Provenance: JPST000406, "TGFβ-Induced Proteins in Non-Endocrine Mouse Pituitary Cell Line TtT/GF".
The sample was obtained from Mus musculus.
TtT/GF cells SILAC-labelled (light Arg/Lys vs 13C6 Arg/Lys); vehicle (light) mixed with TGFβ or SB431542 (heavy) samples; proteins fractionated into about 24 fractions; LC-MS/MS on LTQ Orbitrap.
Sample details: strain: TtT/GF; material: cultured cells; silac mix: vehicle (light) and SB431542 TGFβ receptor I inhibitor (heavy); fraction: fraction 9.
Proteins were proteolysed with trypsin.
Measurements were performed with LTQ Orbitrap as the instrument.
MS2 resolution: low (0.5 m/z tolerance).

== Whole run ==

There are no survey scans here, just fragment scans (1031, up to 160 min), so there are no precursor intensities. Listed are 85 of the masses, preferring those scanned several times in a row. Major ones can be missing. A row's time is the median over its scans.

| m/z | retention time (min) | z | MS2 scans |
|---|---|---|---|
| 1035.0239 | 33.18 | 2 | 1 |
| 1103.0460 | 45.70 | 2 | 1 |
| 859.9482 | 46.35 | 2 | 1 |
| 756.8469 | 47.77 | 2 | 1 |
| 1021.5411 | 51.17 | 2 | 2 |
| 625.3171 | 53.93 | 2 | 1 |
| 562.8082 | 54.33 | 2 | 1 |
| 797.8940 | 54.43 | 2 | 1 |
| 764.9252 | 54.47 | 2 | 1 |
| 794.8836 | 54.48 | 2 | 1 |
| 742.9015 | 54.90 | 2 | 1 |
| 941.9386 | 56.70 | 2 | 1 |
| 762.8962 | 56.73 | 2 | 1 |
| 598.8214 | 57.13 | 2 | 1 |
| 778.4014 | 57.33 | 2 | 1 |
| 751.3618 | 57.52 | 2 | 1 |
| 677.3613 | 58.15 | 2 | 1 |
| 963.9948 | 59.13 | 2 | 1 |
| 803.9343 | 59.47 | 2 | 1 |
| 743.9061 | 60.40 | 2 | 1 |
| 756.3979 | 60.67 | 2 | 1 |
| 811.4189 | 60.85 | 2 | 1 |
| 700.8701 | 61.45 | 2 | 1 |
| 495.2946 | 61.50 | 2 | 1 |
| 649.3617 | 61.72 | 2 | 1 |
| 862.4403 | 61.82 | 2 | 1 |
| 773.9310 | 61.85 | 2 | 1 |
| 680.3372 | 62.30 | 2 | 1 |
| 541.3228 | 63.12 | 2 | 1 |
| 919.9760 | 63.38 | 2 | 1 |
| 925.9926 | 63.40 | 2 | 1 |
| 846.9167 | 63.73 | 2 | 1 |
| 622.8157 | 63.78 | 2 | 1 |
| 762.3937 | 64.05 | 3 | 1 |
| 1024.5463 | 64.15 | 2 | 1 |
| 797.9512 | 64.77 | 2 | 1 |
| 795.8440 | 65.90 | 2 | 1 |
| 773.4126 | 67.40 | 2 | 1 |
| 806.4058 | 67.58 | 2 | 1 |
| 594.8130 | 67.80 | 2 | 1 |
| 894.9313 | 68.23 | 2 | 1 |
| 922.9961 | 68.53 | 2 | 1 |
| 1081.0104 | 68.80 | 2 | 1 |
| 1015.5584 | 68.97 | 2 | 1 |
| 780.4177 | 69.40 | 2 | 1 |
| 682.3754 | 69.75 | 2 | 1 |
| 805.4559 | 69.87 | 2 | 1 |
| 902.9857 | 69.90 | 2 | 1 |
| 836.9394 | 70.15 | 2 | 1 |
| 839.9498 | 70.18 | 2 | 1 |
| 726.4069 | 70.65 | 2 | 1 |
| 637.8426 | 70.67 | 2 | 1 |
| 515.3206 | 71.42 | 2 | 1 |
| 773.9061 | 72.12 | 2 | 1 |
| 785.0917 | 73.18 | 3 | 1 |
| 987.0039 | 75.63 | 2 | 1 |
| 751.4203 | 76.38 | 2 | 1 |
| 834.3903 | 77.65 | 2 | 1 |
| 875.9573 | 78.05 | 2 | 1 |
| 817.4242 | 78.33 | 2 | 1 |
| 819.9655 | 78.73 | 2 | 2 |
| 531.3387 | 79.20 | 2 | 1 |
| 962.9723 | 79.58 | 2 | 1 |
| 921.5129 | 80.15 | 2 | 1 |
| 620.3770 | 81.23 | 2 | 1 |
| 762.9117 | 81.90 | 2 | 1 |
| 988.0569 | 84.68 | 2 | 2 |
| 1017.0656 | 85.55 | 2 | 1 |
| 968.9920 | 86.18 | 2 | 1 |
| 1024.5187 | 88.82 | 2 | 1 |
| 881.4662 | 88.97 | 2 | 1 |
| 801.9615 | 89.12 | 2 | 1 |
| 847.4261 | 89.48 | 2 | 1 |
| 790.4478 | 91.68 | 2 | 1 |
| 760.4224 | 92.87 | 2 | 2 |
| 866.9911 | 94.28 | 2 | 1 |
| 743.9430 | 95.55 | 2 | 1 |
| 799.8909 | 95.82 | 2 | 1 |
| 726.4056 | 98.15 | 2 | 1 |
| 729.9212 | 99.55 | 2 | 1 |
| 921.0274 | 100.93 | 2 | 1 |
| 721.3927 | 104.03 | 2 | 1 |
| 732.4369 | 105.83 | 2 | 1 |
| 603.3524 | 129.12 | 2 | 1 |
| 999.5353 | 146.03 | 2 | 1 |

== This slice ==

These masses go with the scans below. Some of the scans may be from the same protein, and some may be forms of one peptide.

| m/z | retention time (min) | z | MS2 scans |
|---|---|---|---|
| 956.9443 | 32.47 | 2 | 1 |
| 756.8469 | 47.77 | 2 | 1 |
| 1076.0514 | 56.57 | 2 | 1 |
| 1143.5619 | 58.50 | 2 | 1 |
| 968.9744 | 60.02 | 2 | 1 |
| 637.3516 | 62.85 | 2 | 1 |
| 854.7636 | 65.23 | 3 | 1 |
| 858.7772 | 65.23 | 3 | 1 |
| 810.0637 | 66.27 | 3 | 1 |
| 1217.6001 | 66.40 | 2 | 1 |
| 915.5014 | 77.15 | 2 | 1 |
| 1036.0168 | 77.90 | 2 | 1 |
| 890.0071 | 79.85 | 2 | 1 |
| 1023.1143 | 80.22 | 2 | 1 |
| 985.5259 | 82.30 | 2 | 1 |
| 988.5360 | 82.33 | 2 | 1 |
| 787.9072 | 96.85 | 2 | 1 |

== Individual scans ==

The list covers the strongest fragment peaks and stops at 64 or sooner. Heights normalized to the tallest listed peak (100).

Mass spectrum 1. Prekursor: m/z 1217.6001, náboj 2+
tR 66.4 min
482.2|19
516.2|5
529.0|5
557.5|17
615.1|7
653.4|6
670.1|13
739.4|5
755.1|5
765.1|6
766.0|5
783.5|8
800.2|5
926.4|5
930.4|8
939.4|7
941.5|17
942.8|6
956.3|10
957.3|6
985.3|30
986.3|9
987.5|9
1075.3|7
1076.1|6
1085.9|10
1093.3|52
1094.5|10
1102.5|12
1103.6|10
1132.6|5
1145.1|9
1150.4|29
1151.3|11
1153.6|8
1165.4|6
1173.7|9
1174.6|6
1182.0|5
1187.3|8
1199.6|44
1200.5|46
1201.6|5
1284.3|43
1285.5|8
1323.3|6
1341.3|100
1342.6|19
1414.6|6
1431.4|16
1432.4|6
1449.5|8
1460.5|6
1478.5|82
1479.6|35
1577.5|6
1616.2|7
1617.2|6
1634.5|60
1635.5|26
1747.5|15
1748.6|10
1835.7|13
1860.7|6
Suggested sequence: AGSNMLLIGVHGPTTPC(+57.02)EEVSMK(+6.02)
Chance of being right: 99%
Protein: Filamin-B (Flnb, Q80X90)
Interpreted peaks:
y8: 985.3
y10: 1187.3
y11: 1284.3
y12: 1341.3
y13: 1478.5
y14: 1577.5
y15: 1634.5
y16: 1747.5
y17: 1860.7
y21^2: 1153.6
y22^2: 1182.0
b8: 800.2
b10: 956.3
b11: 1093.3
b12: 1150.4
b15: 1449.5
b18: 1835.7
y12-H2O: 1323.3
y13-H2O: 1460.5
b7-NH3: 670.1
b10-NH3: 939.4
b11-H2O: 1075.3
b15-H2O: 1431.4
b10 13C: 957.3
y8 13C: 986.3
b11-H2O 13C: 1076.1
b12 13C: 1151.3
y11 13C: 1285.5
y13 13C: 1479.6
y15 13C: 1635.5
y16 13C: 1748.6

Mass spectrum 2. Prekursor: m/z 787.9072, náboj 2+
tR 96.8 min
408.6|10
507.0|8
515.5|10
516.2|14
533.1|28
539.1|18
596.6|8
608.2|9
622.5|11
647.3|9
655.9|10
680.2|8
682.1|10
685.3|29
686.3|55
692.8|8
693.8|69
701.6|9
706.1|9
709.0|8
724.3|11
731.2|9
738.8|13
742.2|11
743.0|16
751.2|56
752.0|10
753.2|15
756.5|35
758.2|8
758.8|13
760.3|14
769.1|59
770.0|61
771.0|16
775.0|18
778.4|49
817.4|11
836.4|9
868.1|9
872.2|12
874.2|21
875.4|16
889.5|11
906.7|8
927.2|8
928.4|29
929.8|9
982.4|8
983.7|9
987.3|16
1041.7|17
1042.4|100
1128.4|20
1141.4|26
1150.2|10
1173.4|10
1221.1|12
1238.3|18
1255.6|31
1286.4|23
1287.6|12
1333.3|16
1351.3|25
Suggested sequence: TAM(+15.99)NVNEIFMAIAK(+6.02)
Chance of being right: 99%
Protein: Ras-related protein Rab-5C (Rab5c, P35278)
Interpreted peaks:
y5: 539.1
y6: 686.3
y8: 928.4
y9: 1042.4
y10: 1141.4
y11: 1255.6
b5: 533.1
b6: 647.3
b11: 1238.3
b12: 1351.3
b7-H2O: 758.2
b8-NH3: 872.2

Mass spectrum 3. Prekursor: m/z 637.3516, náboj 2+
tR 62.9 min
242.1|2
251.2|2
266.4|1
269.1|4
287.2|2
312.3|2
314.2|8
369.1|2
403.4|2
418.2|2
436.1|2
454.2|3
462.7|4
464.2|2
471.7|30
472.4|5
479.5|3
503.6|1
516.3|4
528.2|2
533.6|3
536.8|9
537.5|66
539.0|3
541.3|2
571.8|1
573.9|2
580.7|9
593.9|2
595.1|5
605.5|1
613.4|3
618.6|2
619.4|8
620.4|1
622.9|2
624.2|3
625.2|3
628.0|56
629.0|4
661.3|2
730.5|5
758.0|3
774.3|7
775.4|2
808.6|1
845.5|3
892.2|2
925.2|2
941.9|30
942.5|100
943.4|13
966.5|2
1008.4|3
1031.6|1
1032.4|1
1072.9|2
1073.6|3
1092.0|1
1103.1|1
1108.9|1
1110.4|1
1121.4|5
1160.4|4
Suggested sequence: ISMPDVDLHIK(+6.02)
Chance of being right: 50%
Alternative assignments: ISMPDVDLHLK(+6.02) 50%
Leucine and isoleucine cannot be told apart here.
Protein: AHNAK nucleoprotein (Ahnak, E9Q616)
Interpreted peaks for the first candidate:
y4: 516.3
y6: 730.5
y7: 845.5
y8: 942.5
y8^2: 471.7
y9: 1073.6
y9^2: 537.5
y10: 1160.4
y10^2: 580.7
b9: 1008.4
b10: 1121.4
y5-H2O: 613.4
b3-H2O: 314.2
b6-H2O: 625.2
parent-H2O^2: 628.0
y8 13C: 943.4

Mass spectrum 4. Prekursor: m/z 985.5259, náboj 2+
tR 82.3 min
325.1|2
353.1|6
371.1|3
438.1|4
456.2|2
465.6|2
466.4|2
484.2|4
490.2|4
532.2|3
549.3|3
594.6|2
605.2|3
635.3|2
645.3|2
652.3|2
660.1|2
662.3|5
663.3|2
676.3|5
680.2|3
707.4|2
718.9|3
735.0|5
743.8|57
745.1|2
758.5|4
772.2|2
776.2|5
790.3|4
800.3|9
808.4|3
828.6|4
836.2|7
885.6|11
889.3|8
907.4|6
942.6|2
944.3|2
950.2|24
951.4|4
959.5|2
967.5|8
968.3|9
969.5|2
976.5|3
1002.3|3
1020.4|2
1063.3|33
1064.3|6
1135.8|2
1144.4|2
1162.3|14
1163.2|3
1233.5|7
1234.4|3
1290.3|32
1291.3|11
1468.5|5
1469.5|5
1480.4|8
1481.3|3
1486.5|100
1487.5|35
Suggested sequence: ISLGLPVGAVINC(+57.02)ADNTGAK
Chance of being right: 99%
Protein: Large ribosomal subunit protein uL14 (Rpl23, P62830)
Interpreted peaks:
y5: 490.2
y6: 605.2
y7: 676.3
y8: 836.2
y9: 950.2
y10: 1063.3
y10^2: 532.2
y11: 1162.3
y12: 1233.5
y13: 1290.3
y15: 1486.5
y15^2: 743.8
y16^2: 800.3
y18^2: 885.6
b4: 371.1
b5: 484.2
b7: 680.2
b9: 808.4
b10: 907.4
b11: 1020.4
y11-H2O: 1144.4
y15-H2O: 1468.5
b4-H2O: 353.1
b7-H2O: 662.3
b9-H2O: 790.3
b10-H2O: 889.3
a5: 456.2
parent-H2O^2: 976.5
b7-H2O 13C: 663.3
y9 13C: 951.4
y10 13C: 1064.3
y11 13C: 1163.2
y12 13C: 1234.4
y13 13C: 1291.3
y15 13C: 1487.5

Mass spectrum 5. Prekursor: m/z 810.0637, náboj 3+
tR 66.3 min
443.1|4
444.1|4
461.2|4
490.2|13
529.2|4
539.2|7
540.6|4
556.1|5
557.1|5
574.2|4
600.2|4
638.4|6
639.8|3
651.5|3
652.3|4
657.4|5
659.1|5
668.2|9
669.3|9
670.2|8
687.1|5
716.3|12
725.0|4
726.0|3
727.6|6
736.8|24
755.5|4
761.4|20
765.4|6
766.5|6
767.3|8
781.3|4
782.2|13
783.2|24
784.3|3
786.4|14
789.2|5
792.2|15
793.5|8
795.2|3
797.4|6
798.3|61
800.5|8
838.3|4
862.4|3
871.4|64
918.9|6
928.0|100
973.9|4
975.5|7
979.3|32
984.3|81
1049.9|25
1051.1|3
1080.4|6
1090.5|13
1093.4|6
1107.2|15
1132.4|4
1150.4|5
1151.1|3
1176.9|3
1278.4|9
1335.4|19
Compared with scan 1, this peptide measures about 6.02 Da lighter. Shared peaks include scan 1's b11. Shifted by that mass: that scan's y8 to 979.3, y11 to 1278.4, y12 to 1335.4.
Suggested sequence: AGSNMLLIGVHGPTTPC(+57.02)EEVSMK
Chance of being right: 99%
Protein: Filamin-B (Flnb, Q80X90)
Interpreted peaks:
y8: 979.3
y8^2: 490.2
y9: 1080.4
y11: 1278.4
y11^2: 639.8
y12: 1335.4
y12^2: 668.2
y13^2: 736.8
y14^2: 786.4
y16^2: 871.4
y17^2: 928.0
y18^2: 984.3
y19^2: 1049.9
y20^2: 1107.2
b5: 461.2
b6: 574.2
b7: 687.1
b11: 1093.4
b5-H2O: 443.1
b6-H2O: 556.1
b6-NH3: 557.1
b8-H2O: 782.2
b8-NH3: 783.2
b15-H2O^2: 716.3
b8-NH3 13C: 784.3

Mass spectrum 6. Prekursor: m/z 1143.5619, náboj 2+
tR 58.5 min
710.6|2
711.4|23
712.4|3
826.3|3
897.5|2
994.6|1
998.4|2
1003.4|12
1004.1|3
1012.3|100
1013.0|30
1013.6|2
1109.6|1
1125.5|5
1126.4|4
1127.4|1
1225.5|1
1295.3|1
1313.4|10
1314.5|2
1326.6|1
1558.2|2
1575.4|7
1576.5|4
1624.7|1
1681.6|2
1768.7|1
Suggested sequence: YVPGTSGPSNTVQTADPFTGAGR(+6.02)
Chance of being right: 99%
Protein: Phospholipase A-2-activating protein (Plaa, P27612)
Interpreted peaks:
y7: 711.4
y8: 826.3
y10: 998.4
y17: 1681.6
y21^2: 1012.3
y21-H2O^2: 1003.4
y7 13C: 712.4

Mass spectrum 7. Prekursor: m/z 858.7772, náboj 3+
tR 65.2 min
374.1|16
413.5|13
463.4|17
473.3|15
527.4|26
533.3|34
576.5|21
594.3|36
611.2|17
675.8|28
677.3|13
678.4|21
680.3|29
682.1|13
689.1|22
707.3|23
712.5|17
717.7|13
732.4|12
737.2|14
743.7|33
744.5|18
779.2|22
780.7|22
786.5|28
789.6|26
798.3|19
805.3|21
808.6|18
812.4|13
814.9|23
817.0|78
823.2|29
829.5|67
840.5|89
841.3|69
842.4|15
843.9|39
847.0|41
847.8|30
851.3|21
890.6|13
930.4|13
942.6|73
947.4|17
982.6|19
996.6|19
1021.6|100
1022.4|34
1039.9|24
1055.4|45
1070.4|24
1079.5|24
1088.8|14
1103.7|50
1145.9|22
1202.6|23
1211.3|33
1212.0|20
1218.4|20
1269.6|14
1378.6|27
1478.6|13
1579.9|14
Suggested sequence: AVLK(+6.02)DPNDHTVC(+57.02)YLLFANQSEK(+6.02)
Chance of being right: 99%
Protein: NADH-cytochrome b5 reductase 3 (Cyb5r3, Q9DCN2)
Interpreted peaks:
y5: 611.2
y6: 682.1
y7: 829.5
y8: 942.6
y9: 1055.4
y10: 1218.4
y11: 1378.6
y17^2: 1021.6
y19^2: 1145.9
b5: 533.3
b7: 744.5
b9: 996.6
b14^2: 817.0
b16^2: 947.4
b17^2: 982.6
b18^2: 1039.9
b19^2: 1103.7
b21^2: 1211.3
y5-NH3: 594.3
y7-NH3: 812.4
y20^2 or b21-H2O^2: 1202.6

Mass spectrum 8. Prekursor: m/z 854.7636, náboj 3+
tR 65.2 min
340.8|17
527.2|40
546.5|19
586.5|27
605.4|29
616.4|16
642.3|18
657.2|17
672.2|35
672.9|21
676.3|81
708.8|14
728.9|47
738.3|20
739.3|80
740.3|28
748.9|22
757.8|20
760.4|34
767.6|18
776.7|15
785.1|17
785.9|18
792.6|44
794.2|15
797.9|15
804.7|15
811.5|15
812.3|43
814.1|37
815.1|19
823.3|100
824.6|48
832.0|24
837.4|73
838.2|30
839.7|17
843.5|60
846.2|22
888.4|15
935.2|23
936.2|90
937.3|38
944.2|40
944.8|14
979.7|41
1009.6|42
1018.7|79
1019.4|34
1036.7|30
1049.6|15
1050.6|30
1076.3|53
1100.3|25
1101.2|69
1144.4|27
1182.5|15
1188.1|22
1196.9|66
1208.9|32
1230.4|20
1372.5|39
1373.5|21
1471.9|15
Suggested sequence: AVLKDPNDHTVC(+57.02)YLLFANQSEK
Chance of being right: 99%
Protein: NADH-cytochrome b5 reductase 3 (Cyb5r3, Q9DCN2)
Interpreted peaks:
y6: 676.3
y7: 823.3
y8: 936.2
y11: 1372.5
y17^2: 1018.7
y18^2: 1076.3
y19^3: 760.4
y20^2: 1196.9
y20^3: 797.9
b5: 527.2
b7: 738.3
b10^2: 546.5
b13^2: 757.8
b14^2: 814.1
b16^2: 944.2
b17^2: 979.7
b18^2: 1036.7
b19^2: 1100.3
b20^2: 1144.4
b21^2: 1208.9
y8 13C: 937.3
y11 13C: 1373.5

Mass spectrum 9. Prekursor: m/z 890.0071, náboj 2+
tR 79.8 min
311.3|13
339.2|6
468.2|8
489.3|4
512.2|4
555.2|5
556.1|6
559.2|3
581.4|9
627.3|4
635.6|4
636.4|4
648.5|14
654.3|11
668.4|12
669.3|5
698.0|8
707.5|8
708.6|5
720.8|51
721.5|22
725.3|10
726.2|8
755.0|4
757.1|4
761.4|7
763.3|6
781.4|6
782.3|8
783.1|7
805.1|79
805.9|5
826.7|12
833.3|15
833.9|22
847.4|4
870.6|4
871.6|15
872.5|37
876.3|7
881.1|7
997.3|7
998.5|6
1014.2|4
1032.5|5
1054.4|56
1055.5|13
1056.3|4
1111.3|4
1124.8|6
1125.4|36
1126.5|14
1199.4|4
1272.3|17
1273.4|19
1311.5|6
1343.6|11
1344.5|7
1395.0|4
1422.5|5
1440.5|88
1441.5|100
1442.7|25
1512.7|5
Suggested sequence: IGPAPAFAGDTISLTITK(+6.02)
Chance of being right: 99%
Protein: Fibulin-2 (Fbln2, P37889)
Interpreted peaks:
y4: 468.2
y5: 581.4
y6: 668.4
y7: 781.4
y9: 997.3
y10: 1054.4
y11: 1125.4
y13: 1343.6
y14: 1440.5
y14^2: 720.8
y16^2: 805.1
y17^2: 833.9
b4: 339.2
b7: 654.3
b8: 725.3
b9: 782.3
b12: 1111.3
b14: 1311.5
y7-H2O: 763.3
y14-H2O: 1422.5
b6-H2O: 489.3
parent-H2O^2: 881.1
y6 13C: 669.3
y10 13C: 1055.5
y11 13C: 1126.5
y13 13C: 1344.5

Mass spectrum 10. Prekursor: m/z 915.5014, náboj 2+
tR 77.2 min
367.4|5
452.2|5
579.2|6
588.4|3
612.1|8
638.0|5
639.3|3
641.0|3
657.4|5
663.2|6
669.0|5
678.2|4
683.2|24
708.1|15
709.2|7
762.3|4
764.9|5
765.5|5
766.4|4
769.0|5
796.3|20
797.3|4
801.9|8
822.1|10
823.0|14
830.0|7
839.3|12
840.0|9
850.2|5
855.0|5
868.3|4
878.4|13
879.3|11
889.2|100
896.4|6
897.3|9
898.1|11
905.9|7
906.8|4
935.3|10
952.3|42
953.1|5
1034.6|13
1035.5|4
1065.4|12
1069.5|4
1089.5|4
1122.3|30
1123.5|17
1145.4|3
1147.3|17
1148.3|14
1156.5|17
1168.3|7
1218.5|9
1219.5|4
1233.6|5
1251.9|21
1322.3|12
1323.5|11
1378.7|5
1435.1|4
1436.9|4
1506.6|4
Suggested sequence: VSHALAEGLGVIAC(+57.02)IGEK(+6.02)
Chance of being right: 99%
Protein: Triosephosphate isomerase (Tpi1, P17751)
Interpreted peaks:
y4: 452.2
y5: 612.1
y6: 683.2
y7: 796.3
y9: 952.3
y10: 1065.4
y11: 1122.3
y13: 1322.3
y15: 1506.6
b6: 579.2
b7: 708.1
b9: 878.4
b10: 935.3
b11: 1034.6
b12: 1147.3
b13: 1218.5
b17^2: 839.3
y12-H2O: 1233.6
a9: 850.2
b7 13C: 709.2
y7 13C: 797.3
b11 13C: 1035.5
y11 13C: 1123.5
b12 13C: 1148.3
b13 13C: 1219.5

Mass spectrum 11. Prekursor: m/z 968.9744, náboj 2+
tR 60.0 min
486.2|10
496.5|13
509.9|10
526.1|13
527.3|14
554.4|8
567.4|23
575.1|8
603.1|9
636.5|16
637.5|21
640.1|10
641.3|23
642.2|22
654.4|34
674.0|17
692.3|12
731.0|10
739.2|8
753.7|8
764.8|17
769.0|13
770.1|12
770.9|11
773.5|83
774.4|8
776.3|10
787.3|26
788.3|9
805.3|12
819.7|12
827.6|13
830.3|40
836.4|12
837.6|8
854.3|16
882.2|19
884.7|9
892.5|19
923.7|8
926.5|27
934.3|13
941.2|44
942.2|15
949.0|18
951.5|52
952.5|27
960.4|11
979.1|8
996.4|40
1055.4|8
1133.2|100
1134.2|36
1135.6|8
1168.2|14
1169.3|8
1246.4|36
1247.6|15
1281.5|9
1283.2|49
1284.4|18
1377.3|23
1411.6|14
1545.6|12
Suggested sequence: YNNPAMLHNIDQEMLK(+6.02)
Chance of being right: 99%
Protein: COP9 signalosome complex subunit 3 (Cops3, O88543)
Interpreted peaks:
y4: 526.1
y5: 654.4
y6: 769.0
y7: 882.2
y8: 996.4
y9: 1133.2
y9^2: 567.4
y10: 1246.4
y11: 1377.3
y13: 1545.6
y13^2: 773.5
y14^2: 830.3
b8: 941.2
b9: 1055.4
b10: 1168.2
b11: 1283.2
b12: 1411.6
y8-NH3: 979.1
b6-NH3: 674.0
a7: 776.3
b8 13C: 942.2
y9 13C: 1134.2
b10 13C: 1169.3
y10 13C: 1247.6

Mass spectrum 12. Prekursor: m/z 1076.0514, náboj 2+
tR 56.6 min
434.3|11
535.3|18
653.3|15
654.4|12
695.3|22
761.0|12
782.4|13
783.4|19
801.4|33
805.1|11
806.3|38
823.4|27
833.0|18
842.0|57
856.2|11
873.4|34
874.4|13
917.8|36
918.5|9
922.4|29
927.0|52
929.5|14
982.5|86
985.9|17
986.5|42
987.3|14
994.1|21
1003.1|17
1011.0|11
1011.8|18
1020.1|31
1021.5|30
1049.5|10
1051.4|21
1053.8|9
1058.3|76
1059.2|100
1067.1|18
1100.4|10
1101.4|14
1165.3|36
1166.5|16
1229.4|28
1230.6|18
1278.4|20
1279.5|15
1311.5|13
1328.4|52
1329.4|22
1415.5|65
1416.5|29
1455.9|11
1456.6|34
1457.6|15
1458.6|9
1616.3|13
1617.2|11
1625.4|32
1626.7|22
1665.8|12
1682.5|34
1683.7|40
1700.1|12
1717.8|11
Suggested sequence: LGQGIGPIHLNEVQC(+57.02)TGTEK
Chance of being right: 99%
Protein: Lysyl oxidase homolog 2 (Loxl2, P58022)
Interpreted peaks:
y4: 434.3
y5: 535.3
y6: 695.3
y7: 823.4
y8: 922.4
y9: 1051.4
y10: 1165.3
y11: 1278.4
y12: 1415.5
y14: 1625.4
y15: 1682.5
y15^2: 842.0
y17^2: 927.0
b9: 873.4
b10: 986.5
b11: 1100.4
b12: 1229.4
b13: 1328.4
b14: 1456.6
b16: 1717.8
b19^2: 1003.1
b9-NH3: 856.2
b13-NH3: 1311.5
parent-H2O^2: 1067.1
b9 13C: 874.4
b10 13C: 987.3
b12 13C: 1230.6
y11 13C: 1279.5
b13 13C: 1329.4
y12 13C: 1416.5
b14 13C: 1457.6
y15 13C: 1683.7

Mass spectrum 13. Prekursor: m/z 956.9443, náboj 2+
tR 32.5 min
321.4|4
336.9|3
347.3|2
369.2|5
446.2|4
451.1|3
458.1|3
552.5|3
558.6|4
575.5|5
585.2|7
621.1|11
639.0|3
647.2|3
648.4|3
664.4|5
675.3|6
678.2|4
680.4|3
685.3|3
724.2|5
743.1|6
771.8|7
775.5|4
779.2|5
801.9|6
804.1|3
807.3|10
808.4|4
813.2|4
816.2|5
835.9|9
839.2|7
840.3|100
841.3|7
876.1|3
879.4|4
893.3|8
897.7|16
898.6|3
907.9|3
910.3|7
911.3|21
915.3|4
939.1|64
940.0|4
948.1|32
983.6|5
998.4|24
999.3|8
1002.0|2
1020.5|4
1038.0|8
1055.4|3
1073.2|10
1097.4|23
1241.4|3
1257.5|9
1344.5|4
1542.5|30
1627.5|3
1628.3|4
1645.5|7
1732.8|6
Suggested sequence: QNQPTSC(+57.02)VSAPASSETSR(+6.02)
Chance of being right: 99%
Protein: E3 SUMO-protein ligase RanBP2 (Ranbp2, Q9ERU9)
Interpreted peaks:
y3: 369.2
y5: 585.2
y7: 743.1
y8: 840.3
y9: 911.3
y10: 998.4
y11: 1097.4
y12: 1257.5
y13: 1344.5
y15: 1542.5
y15^2: 771.8
y16^2: 835.9
b7: 816.2
b8: 915.3
b10: 1073.2
b12: 1241.4
b16: 1645.5
y9-H2O: 893.3
b4-NH3: 451.1
b6-NH3: 639.0
b10-H2O: 1055.4
b16-H2O: 1627.5
parent-H2O^2: 948.1
y8 13C: 841.3
y10 13C: 999.3

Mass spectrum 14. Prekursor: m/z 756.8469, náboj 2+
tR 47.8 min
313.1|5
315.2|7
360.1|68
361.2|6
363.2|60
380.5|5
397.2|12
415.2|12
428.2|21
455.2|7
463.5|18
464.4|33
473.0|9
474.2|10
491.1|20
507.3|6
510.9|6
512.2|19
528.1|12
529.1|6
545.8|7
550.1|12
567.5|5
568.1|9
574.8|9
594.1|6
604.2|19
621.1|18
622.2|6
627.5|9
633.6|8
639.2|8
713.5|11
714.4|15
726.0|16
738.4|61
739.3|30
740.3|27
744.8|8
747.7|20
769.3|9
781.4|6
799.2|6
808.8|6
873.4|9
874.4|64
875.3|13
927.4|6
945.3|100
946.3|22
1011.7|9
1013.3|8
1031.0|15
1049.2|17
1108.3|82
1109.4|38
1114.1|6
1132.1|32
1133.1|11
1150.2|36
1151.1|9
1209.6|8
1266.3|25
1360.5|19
Suggested sequence: MDGTYAC(+57.02)SYTPLK(+6.02)
Chance of being right: 99%
Protein: Filamin-B (Flnb, Q80X90)
Interpreted peaks:
y3: 363.2
y4: 464.4
y5: 627.5
y6: 714.4
y7: 874.4
y8: 945.3
y8^2: 473.0
y9: 1108.3
y10: 1209.6
y11: 1266.3
y11^2: 633.6
b5: 568.1
b6: 639.2
b7: 799.2
b9: 1049.2
b10: 1150.2
b12: 1360.5
y8-H2O: 927.4
y9-H2O^2: 545.8
b5-H2O: 550.1
b6-H2O: 621.1
parent-H2O^2: 747.7
b6-H2O 13C: 622.2
y7 13C: 875.3
y8 13C: 946.3
y9 13C: 1109.4
b10 13C: 1151.1

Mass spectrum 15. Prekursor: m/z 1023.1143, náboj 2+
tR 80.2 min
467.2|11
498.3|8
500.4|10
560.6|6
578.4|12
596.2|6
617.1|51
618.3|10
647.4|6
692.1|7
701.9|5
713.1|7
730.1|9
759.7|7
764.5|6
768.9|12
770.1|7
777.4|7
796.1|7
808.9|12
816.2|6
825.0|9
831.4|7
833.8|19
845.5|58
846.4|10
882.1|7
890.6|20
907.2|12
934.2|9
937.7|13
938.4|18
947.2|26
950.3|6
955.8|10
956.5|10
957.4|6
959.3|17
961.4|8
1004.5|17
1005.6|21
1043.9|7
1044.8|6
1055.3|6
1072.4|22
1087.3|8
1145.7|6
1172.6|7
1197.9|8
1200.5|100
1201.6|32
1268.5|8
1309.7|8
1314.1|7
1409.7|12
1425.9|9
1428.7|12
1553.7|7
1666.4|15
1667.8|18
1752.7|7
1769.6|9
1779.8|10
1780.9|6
Suggested sequence: LR(+6.02)PEDITQIQPQQLLLK(+6.02)
Chance of being right: 99%
Protein: Integrin beta-1 (Itgb1, P09055)
Interpreted peaks:
y7: 845.5
y12: 1428.7
b5: 617.1
b7: 831.4
b8: 959.3
b9: 1072.4
b10: 1200.5
b13: 1553.7
b13^2: 777.4
b14^2: 833.8
b15: 1779.8
b15^2: 890.6
y8-NH3: 956.5
b9-NH3: 1055.3
a10: 1172.6
y7 13C: 846.4
y8-NH3 13C: 957.4
b10 13C: 1201.6
b15 13C: 1780.9

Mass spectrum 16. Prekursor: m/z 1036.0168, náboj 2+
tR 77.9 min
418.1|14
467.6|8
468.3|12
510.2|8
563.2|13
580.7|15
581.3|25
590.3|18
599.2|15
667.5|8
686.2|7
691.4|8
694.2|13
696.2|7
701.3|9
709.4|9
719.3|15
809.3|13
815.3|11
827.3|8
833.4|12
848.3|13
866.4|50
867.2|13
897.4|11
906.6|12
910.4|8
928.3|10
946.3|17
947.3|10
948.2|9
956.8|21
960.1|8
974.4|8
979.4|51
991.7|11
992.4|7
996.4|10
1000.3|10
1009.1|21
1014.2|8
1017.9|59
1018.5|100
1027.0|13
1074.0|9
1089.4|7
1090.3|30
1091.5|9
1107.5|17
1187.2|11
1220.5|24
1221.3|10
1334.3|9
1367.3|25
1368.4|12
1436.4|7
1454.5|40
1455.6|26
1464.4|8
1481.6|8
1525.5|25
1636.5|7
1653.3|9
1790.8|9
Suggested sequence: GTTGTQASFLQLFEGDHQK(+6.02)
Chance of being right: 99%
Protein: Adenylosuccinate lyase (Adsl, P54822)
Interpreted peaks:
y5: 590.3
y6: 719.3
y7: 866.4
y8: 979.4
y9: 1107.5
y10: 1220.5
y12: 1454.5
y14^2: 827.3
y16^2: 906.6
y17^2: 956.8
b14: 1481.6
b17: 1790.8
b18^2: 960.1
y6-H2O: 701.3
y7-H2O: 848.3
y9-H2O: 1089.4
y16-H2O^2: 897.4
b7-H2O: 599.2
b8-H2O: 686.2
b10-H2O: 946.3
b5 or y3: 418.1
parent-H2O^2: 1027.0
y7 13C: 867.2
b10-H2O 13C: 947.3
y12 13C: 1455.6

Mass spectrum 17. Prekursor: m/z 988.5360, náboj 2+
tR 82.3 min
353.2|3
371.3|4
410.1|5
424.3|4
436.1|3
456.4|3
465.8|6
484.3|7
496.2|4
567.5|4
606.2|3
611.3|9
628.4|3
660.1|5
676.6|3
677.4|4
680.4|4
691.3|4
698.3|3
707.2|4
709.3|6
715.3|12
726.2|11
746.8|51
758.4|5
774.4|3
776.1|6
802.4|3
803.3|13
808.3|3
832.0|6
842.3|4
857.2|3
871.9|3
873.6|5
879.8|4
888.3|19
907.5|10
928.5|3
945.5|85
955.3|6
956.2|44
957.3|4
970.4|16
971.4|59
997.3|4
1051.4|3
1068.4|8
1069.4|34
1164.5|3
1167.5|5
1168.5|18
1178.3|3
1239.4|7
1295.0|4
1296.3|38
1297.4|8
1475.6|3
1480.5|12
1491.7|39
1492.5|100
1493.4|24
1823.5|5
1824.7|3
Against scan 4, this peptide measures about 6.02 Da heavier. Recurring here: scan 4's b5, b7, b9 and b10. Shifted by that mass: scan 4's y5 to 496.2, y6 to 611.3, y8 to 842.3, y9 to 956.2, y10 to 1069.4.
Suggested sequence: ISLGLPVGAVINC(+57.02)ADNTGAK(+6.02)
Chance of being right: 99%
Protein: Large ribosomal subunit protein uL14 (Rpl23, P62830)
Interpreted peaks:
y5: 496.2
y6: 611.3
y8: 842.3
y9: 956.2
y10: 1069.4
y11: 1168.5
y12: 1239.4
y13: 1296.3
y14^2: 698.3
y15: 1492.5
y15^2: 746.8
y16^2: 803.3
y17^2: 832.0
y18^2: 888.3
b5: 484.3
b7: 680.4
b9: 808.3
b10: 907.5
b15: 1480.5
y10-H2O: 1051.4
y15-NH3: 1475.6
b4-H2O: 353.2
a5: 456.4
a8: 709.3
y9 13C: 957.3
y13 13C: 1297.4
y15 13C: 1493.4

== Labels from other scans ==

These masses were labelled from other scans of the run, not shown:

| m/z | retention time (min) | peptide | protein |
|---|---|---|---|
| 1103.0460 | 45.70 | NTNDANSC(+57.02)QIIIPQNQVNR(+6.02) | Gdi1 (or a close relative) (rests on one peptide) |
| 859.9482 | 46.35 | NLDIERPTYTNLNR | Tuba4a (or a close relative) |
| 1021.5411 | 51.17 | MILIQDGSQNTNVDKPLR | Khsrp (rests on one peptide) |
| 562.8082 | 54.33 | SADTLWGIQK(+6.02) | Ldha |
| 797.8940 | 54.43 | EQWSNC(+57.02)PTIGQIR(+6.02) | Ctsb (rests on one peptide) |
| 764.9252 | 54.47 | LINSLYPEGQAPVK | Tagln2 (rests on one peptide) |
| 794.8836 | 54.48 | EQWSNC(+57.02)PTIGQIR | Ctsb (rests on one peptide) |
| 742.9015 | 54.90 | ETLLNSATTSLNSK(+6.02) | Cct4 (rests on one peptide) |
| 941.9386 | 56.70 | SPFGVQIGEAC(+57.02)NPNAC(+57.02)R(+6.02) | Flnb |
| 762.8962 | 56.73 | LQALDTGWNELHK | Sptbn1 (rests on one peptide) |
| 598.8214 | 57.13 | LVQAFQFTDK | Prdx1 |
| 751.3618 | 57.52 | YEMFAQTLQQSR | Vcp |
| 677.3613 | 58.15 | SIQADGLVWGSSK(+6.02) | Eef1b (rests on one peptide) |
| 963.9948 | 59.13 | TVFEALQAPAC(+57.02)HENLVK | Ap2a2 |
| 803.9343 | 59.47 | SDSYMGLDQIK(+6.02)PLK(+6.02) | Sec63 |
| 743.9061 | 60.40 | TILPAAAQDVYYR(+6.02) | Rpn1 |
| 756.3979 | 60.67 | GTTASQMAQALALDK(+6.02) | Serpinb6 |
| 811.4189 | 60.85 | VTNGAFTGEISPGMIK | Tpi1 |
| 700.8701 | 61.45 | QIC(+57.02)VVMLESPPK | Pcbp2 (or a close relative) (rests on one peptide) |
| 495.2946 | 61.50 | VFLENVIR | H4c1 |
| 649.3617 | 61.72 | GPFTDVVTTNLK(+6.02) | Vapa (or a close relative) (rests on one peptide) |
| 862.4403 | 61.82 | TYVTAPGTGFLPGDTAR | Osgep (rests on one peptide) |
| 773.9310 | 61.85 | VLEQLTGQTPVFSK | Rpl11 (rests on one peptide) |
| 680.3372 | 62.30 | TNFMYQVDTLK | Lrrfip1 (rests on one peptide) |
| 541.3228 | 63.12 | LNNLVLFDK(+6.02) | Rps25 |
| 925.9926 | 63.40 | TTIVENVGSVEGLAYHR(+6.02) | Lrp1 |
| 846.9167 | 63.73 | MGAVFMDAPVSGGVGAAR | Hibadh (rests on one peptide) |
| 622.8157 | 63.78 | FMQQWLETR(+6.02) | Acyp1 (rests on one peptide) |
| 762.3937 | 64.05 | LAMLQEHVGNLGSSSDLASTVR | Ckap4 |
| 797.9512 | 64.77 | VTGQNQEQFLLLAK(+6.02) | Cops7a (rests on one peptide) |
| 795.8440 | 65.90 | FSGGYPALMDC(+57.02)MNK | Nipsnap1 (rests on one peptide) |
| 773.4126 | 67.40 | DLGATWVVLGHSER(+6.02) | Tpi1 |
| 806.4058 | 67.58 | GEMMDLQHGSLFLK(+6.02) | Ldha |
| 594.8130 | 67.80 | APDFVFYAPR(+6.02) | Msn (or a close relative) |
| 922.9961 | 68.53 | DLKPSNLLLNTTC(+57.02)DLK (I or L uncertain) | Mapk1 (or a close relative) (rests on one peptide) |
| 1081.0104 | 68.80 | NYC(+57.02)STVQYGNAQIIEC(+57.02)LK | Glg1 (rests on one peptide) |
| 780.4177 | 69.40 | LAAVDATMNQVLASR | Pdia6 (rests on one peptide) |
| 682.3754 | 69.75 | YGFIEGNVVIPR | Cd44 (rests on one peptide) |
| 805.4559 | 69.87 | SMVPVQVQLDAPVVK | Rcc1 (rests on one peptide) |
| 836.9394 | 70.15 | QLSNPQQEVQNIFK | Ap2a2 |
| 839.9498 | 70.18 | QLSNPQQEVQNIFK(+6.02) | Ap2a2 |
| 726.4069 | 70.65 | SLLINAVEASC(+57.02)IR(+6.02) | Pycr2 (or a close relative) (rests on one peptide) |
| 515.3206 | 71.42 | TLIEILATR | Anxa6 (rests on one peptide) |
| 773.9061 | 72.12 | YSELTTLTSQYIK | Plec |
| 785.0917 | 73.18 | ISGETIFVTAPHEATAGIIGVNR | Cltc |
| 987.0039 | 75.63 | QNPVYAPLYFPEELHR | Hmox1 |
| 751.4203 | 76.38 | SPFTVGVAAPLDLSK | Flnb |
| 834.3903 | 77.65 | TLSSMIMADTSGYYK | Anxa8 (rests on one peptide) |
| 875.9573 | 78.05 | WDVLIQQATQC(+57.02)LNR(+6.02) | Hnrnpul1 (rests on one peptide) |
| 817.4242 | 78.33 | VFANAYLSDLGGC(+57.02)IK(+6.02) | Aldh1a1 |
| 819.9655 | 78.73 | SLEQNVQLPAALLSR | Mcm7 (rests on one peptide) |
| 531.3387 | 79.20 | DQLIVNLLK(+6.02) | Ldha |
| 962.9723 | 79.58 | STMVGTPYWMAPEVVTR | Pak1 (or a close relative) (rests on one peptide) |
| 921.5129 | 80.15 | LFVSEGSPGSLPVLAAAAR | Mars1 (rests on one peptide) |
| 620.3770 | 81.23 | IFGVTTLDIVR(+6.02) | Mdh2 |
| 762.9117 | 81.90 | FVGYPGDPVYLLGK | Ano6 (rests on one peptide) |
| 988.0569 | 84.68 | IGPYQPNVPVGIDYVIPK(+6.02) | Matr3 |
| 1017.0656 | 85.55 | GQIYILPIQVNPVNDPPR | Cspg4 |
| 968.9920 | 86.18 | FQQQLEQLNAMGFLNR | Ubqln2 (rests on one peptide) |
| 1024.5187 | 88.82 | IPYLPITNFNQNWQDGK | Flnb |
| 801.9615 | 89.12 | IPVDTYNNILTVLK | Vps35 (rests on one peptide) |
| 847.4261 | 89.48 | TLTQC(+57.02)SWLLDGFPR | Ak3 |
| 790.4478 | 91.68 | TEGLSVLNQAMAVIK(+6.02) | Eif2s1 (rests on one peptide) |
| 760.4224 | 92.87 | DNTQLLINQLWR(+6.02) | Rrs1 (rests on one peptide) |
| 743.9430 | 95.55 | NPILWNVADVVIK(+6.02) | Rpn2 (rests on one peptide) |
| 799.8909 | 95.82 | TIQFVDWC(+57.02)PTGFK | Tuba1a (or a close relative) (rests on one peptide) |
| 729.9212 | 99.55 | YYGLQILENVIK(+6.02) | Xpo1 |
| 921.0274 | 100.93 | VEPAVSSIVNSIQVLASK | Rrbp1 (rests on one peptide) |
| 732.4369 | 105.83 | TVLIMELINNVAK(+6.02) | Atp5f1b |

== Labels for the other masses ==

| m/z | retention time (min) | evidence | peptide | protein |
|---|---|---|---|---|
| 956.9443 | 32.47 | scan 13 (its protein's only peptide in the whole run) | QNQPTSC(+57.02)VSAPASSETSR(+6.02) | Ranbp2 (rests on one peptide) |
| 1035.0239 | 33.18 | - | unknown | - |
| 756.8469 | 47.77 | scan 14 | MDGTYAC(+57.02)SYTPLK(+6.02) | Flnb |
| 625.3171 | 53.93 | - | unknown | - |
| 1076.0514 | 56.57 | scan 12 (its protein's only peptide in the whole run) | LGQGIGPIHLNEVQC(+57.02)TGTEK | Loxl2 (rests on one peptide) |
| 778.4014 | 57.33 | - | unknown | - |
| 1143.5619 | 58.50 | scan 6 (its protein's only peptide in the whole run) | YVPGTSGPSNTVQTADPFTGAGR(+6.02) | Plaa (rests on one peptide) |
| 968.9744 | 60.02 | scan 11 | YNNPAMLHNIDQEMLK(+6.02) | Cops3 |
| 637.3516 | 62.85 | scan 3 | ISMPDVDLHIK(+6.02) (I or L uncertain) | Ahnak |
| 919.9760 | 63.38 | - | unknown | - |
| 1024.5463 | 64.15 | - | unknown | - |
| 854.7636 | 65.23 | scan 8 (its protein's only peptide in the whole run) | AVLKDPNDHTVC(+57.02)YLLFANQSEK | Cyb5r3 (rests on one peptide) |
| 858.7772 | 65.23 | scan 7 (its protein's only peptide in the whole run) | AVLK(+6.02)DPNDHTVC(+57.02)YLLFANQSEK(+6.02) | Cyb5r3 (rests on one peptide) |
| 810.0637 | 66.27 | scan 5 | AGSNMLLIGVHGPTTPC(+57.02)EEVSMK | Flnb |
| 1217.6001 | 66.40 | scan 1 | AGSNMLLIGVHGPTTPC(+57.02)EEVSMK(+6.02) | Flnb |
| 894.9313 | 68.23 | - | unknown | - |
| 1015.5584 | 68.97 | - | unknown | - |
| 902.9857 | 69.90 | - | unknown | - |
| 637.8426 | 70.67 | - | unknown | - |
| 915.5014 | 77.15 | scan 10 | VSHALAEGLGVIAC(+57.02)IGEK(+6.02) | Tpi1 |
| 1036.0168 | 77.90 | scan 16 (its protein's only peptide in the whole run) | GTTGTQASFLQLFEGDHQK(+6.02) | Adsl (rests on one peptide) |
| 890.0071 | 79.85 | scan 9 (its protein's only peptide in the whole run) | IGPAPAFAGDTISLTITK(+6.02) | Fbln2 (rests on one peptide) |
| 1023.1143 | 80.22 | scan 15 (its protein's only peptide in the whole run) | LR(+6.02)PEDITQIQPQQLLLK(+6.02) | Itgb1 (rests on one peptide) |
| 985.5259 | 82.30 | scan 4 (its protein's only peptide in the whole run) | ISLGLPVGAVINC(+57.02)ADNTGAK | Rpl23 (rests on one peptide) |
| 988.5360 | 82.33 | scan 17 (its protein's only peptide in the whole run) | ISLGLPVGAVINC(+57.02)ADNTGAK(+6.02) | Rpl23 (rests on one peptide) |
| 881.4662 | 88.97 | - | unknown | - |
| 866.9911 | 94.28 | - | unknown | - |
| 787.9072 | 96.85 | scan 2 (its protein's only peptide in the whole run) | TAM(+15.99)NVNEIFMAIAK(+6.02) | Rab5c (rests on one peptide) |
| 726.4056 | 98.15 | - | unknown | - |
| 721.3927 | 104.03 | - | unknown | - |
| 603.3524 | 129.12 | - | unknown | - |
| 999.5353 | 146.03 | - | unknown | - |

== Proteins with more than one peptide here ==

- Scans 1, 5 and 14: 2 peptides of Filamin-B (Flnb, Q80X90). These scans cover residues 700-712 and 2540-2562 of its 2602 residues.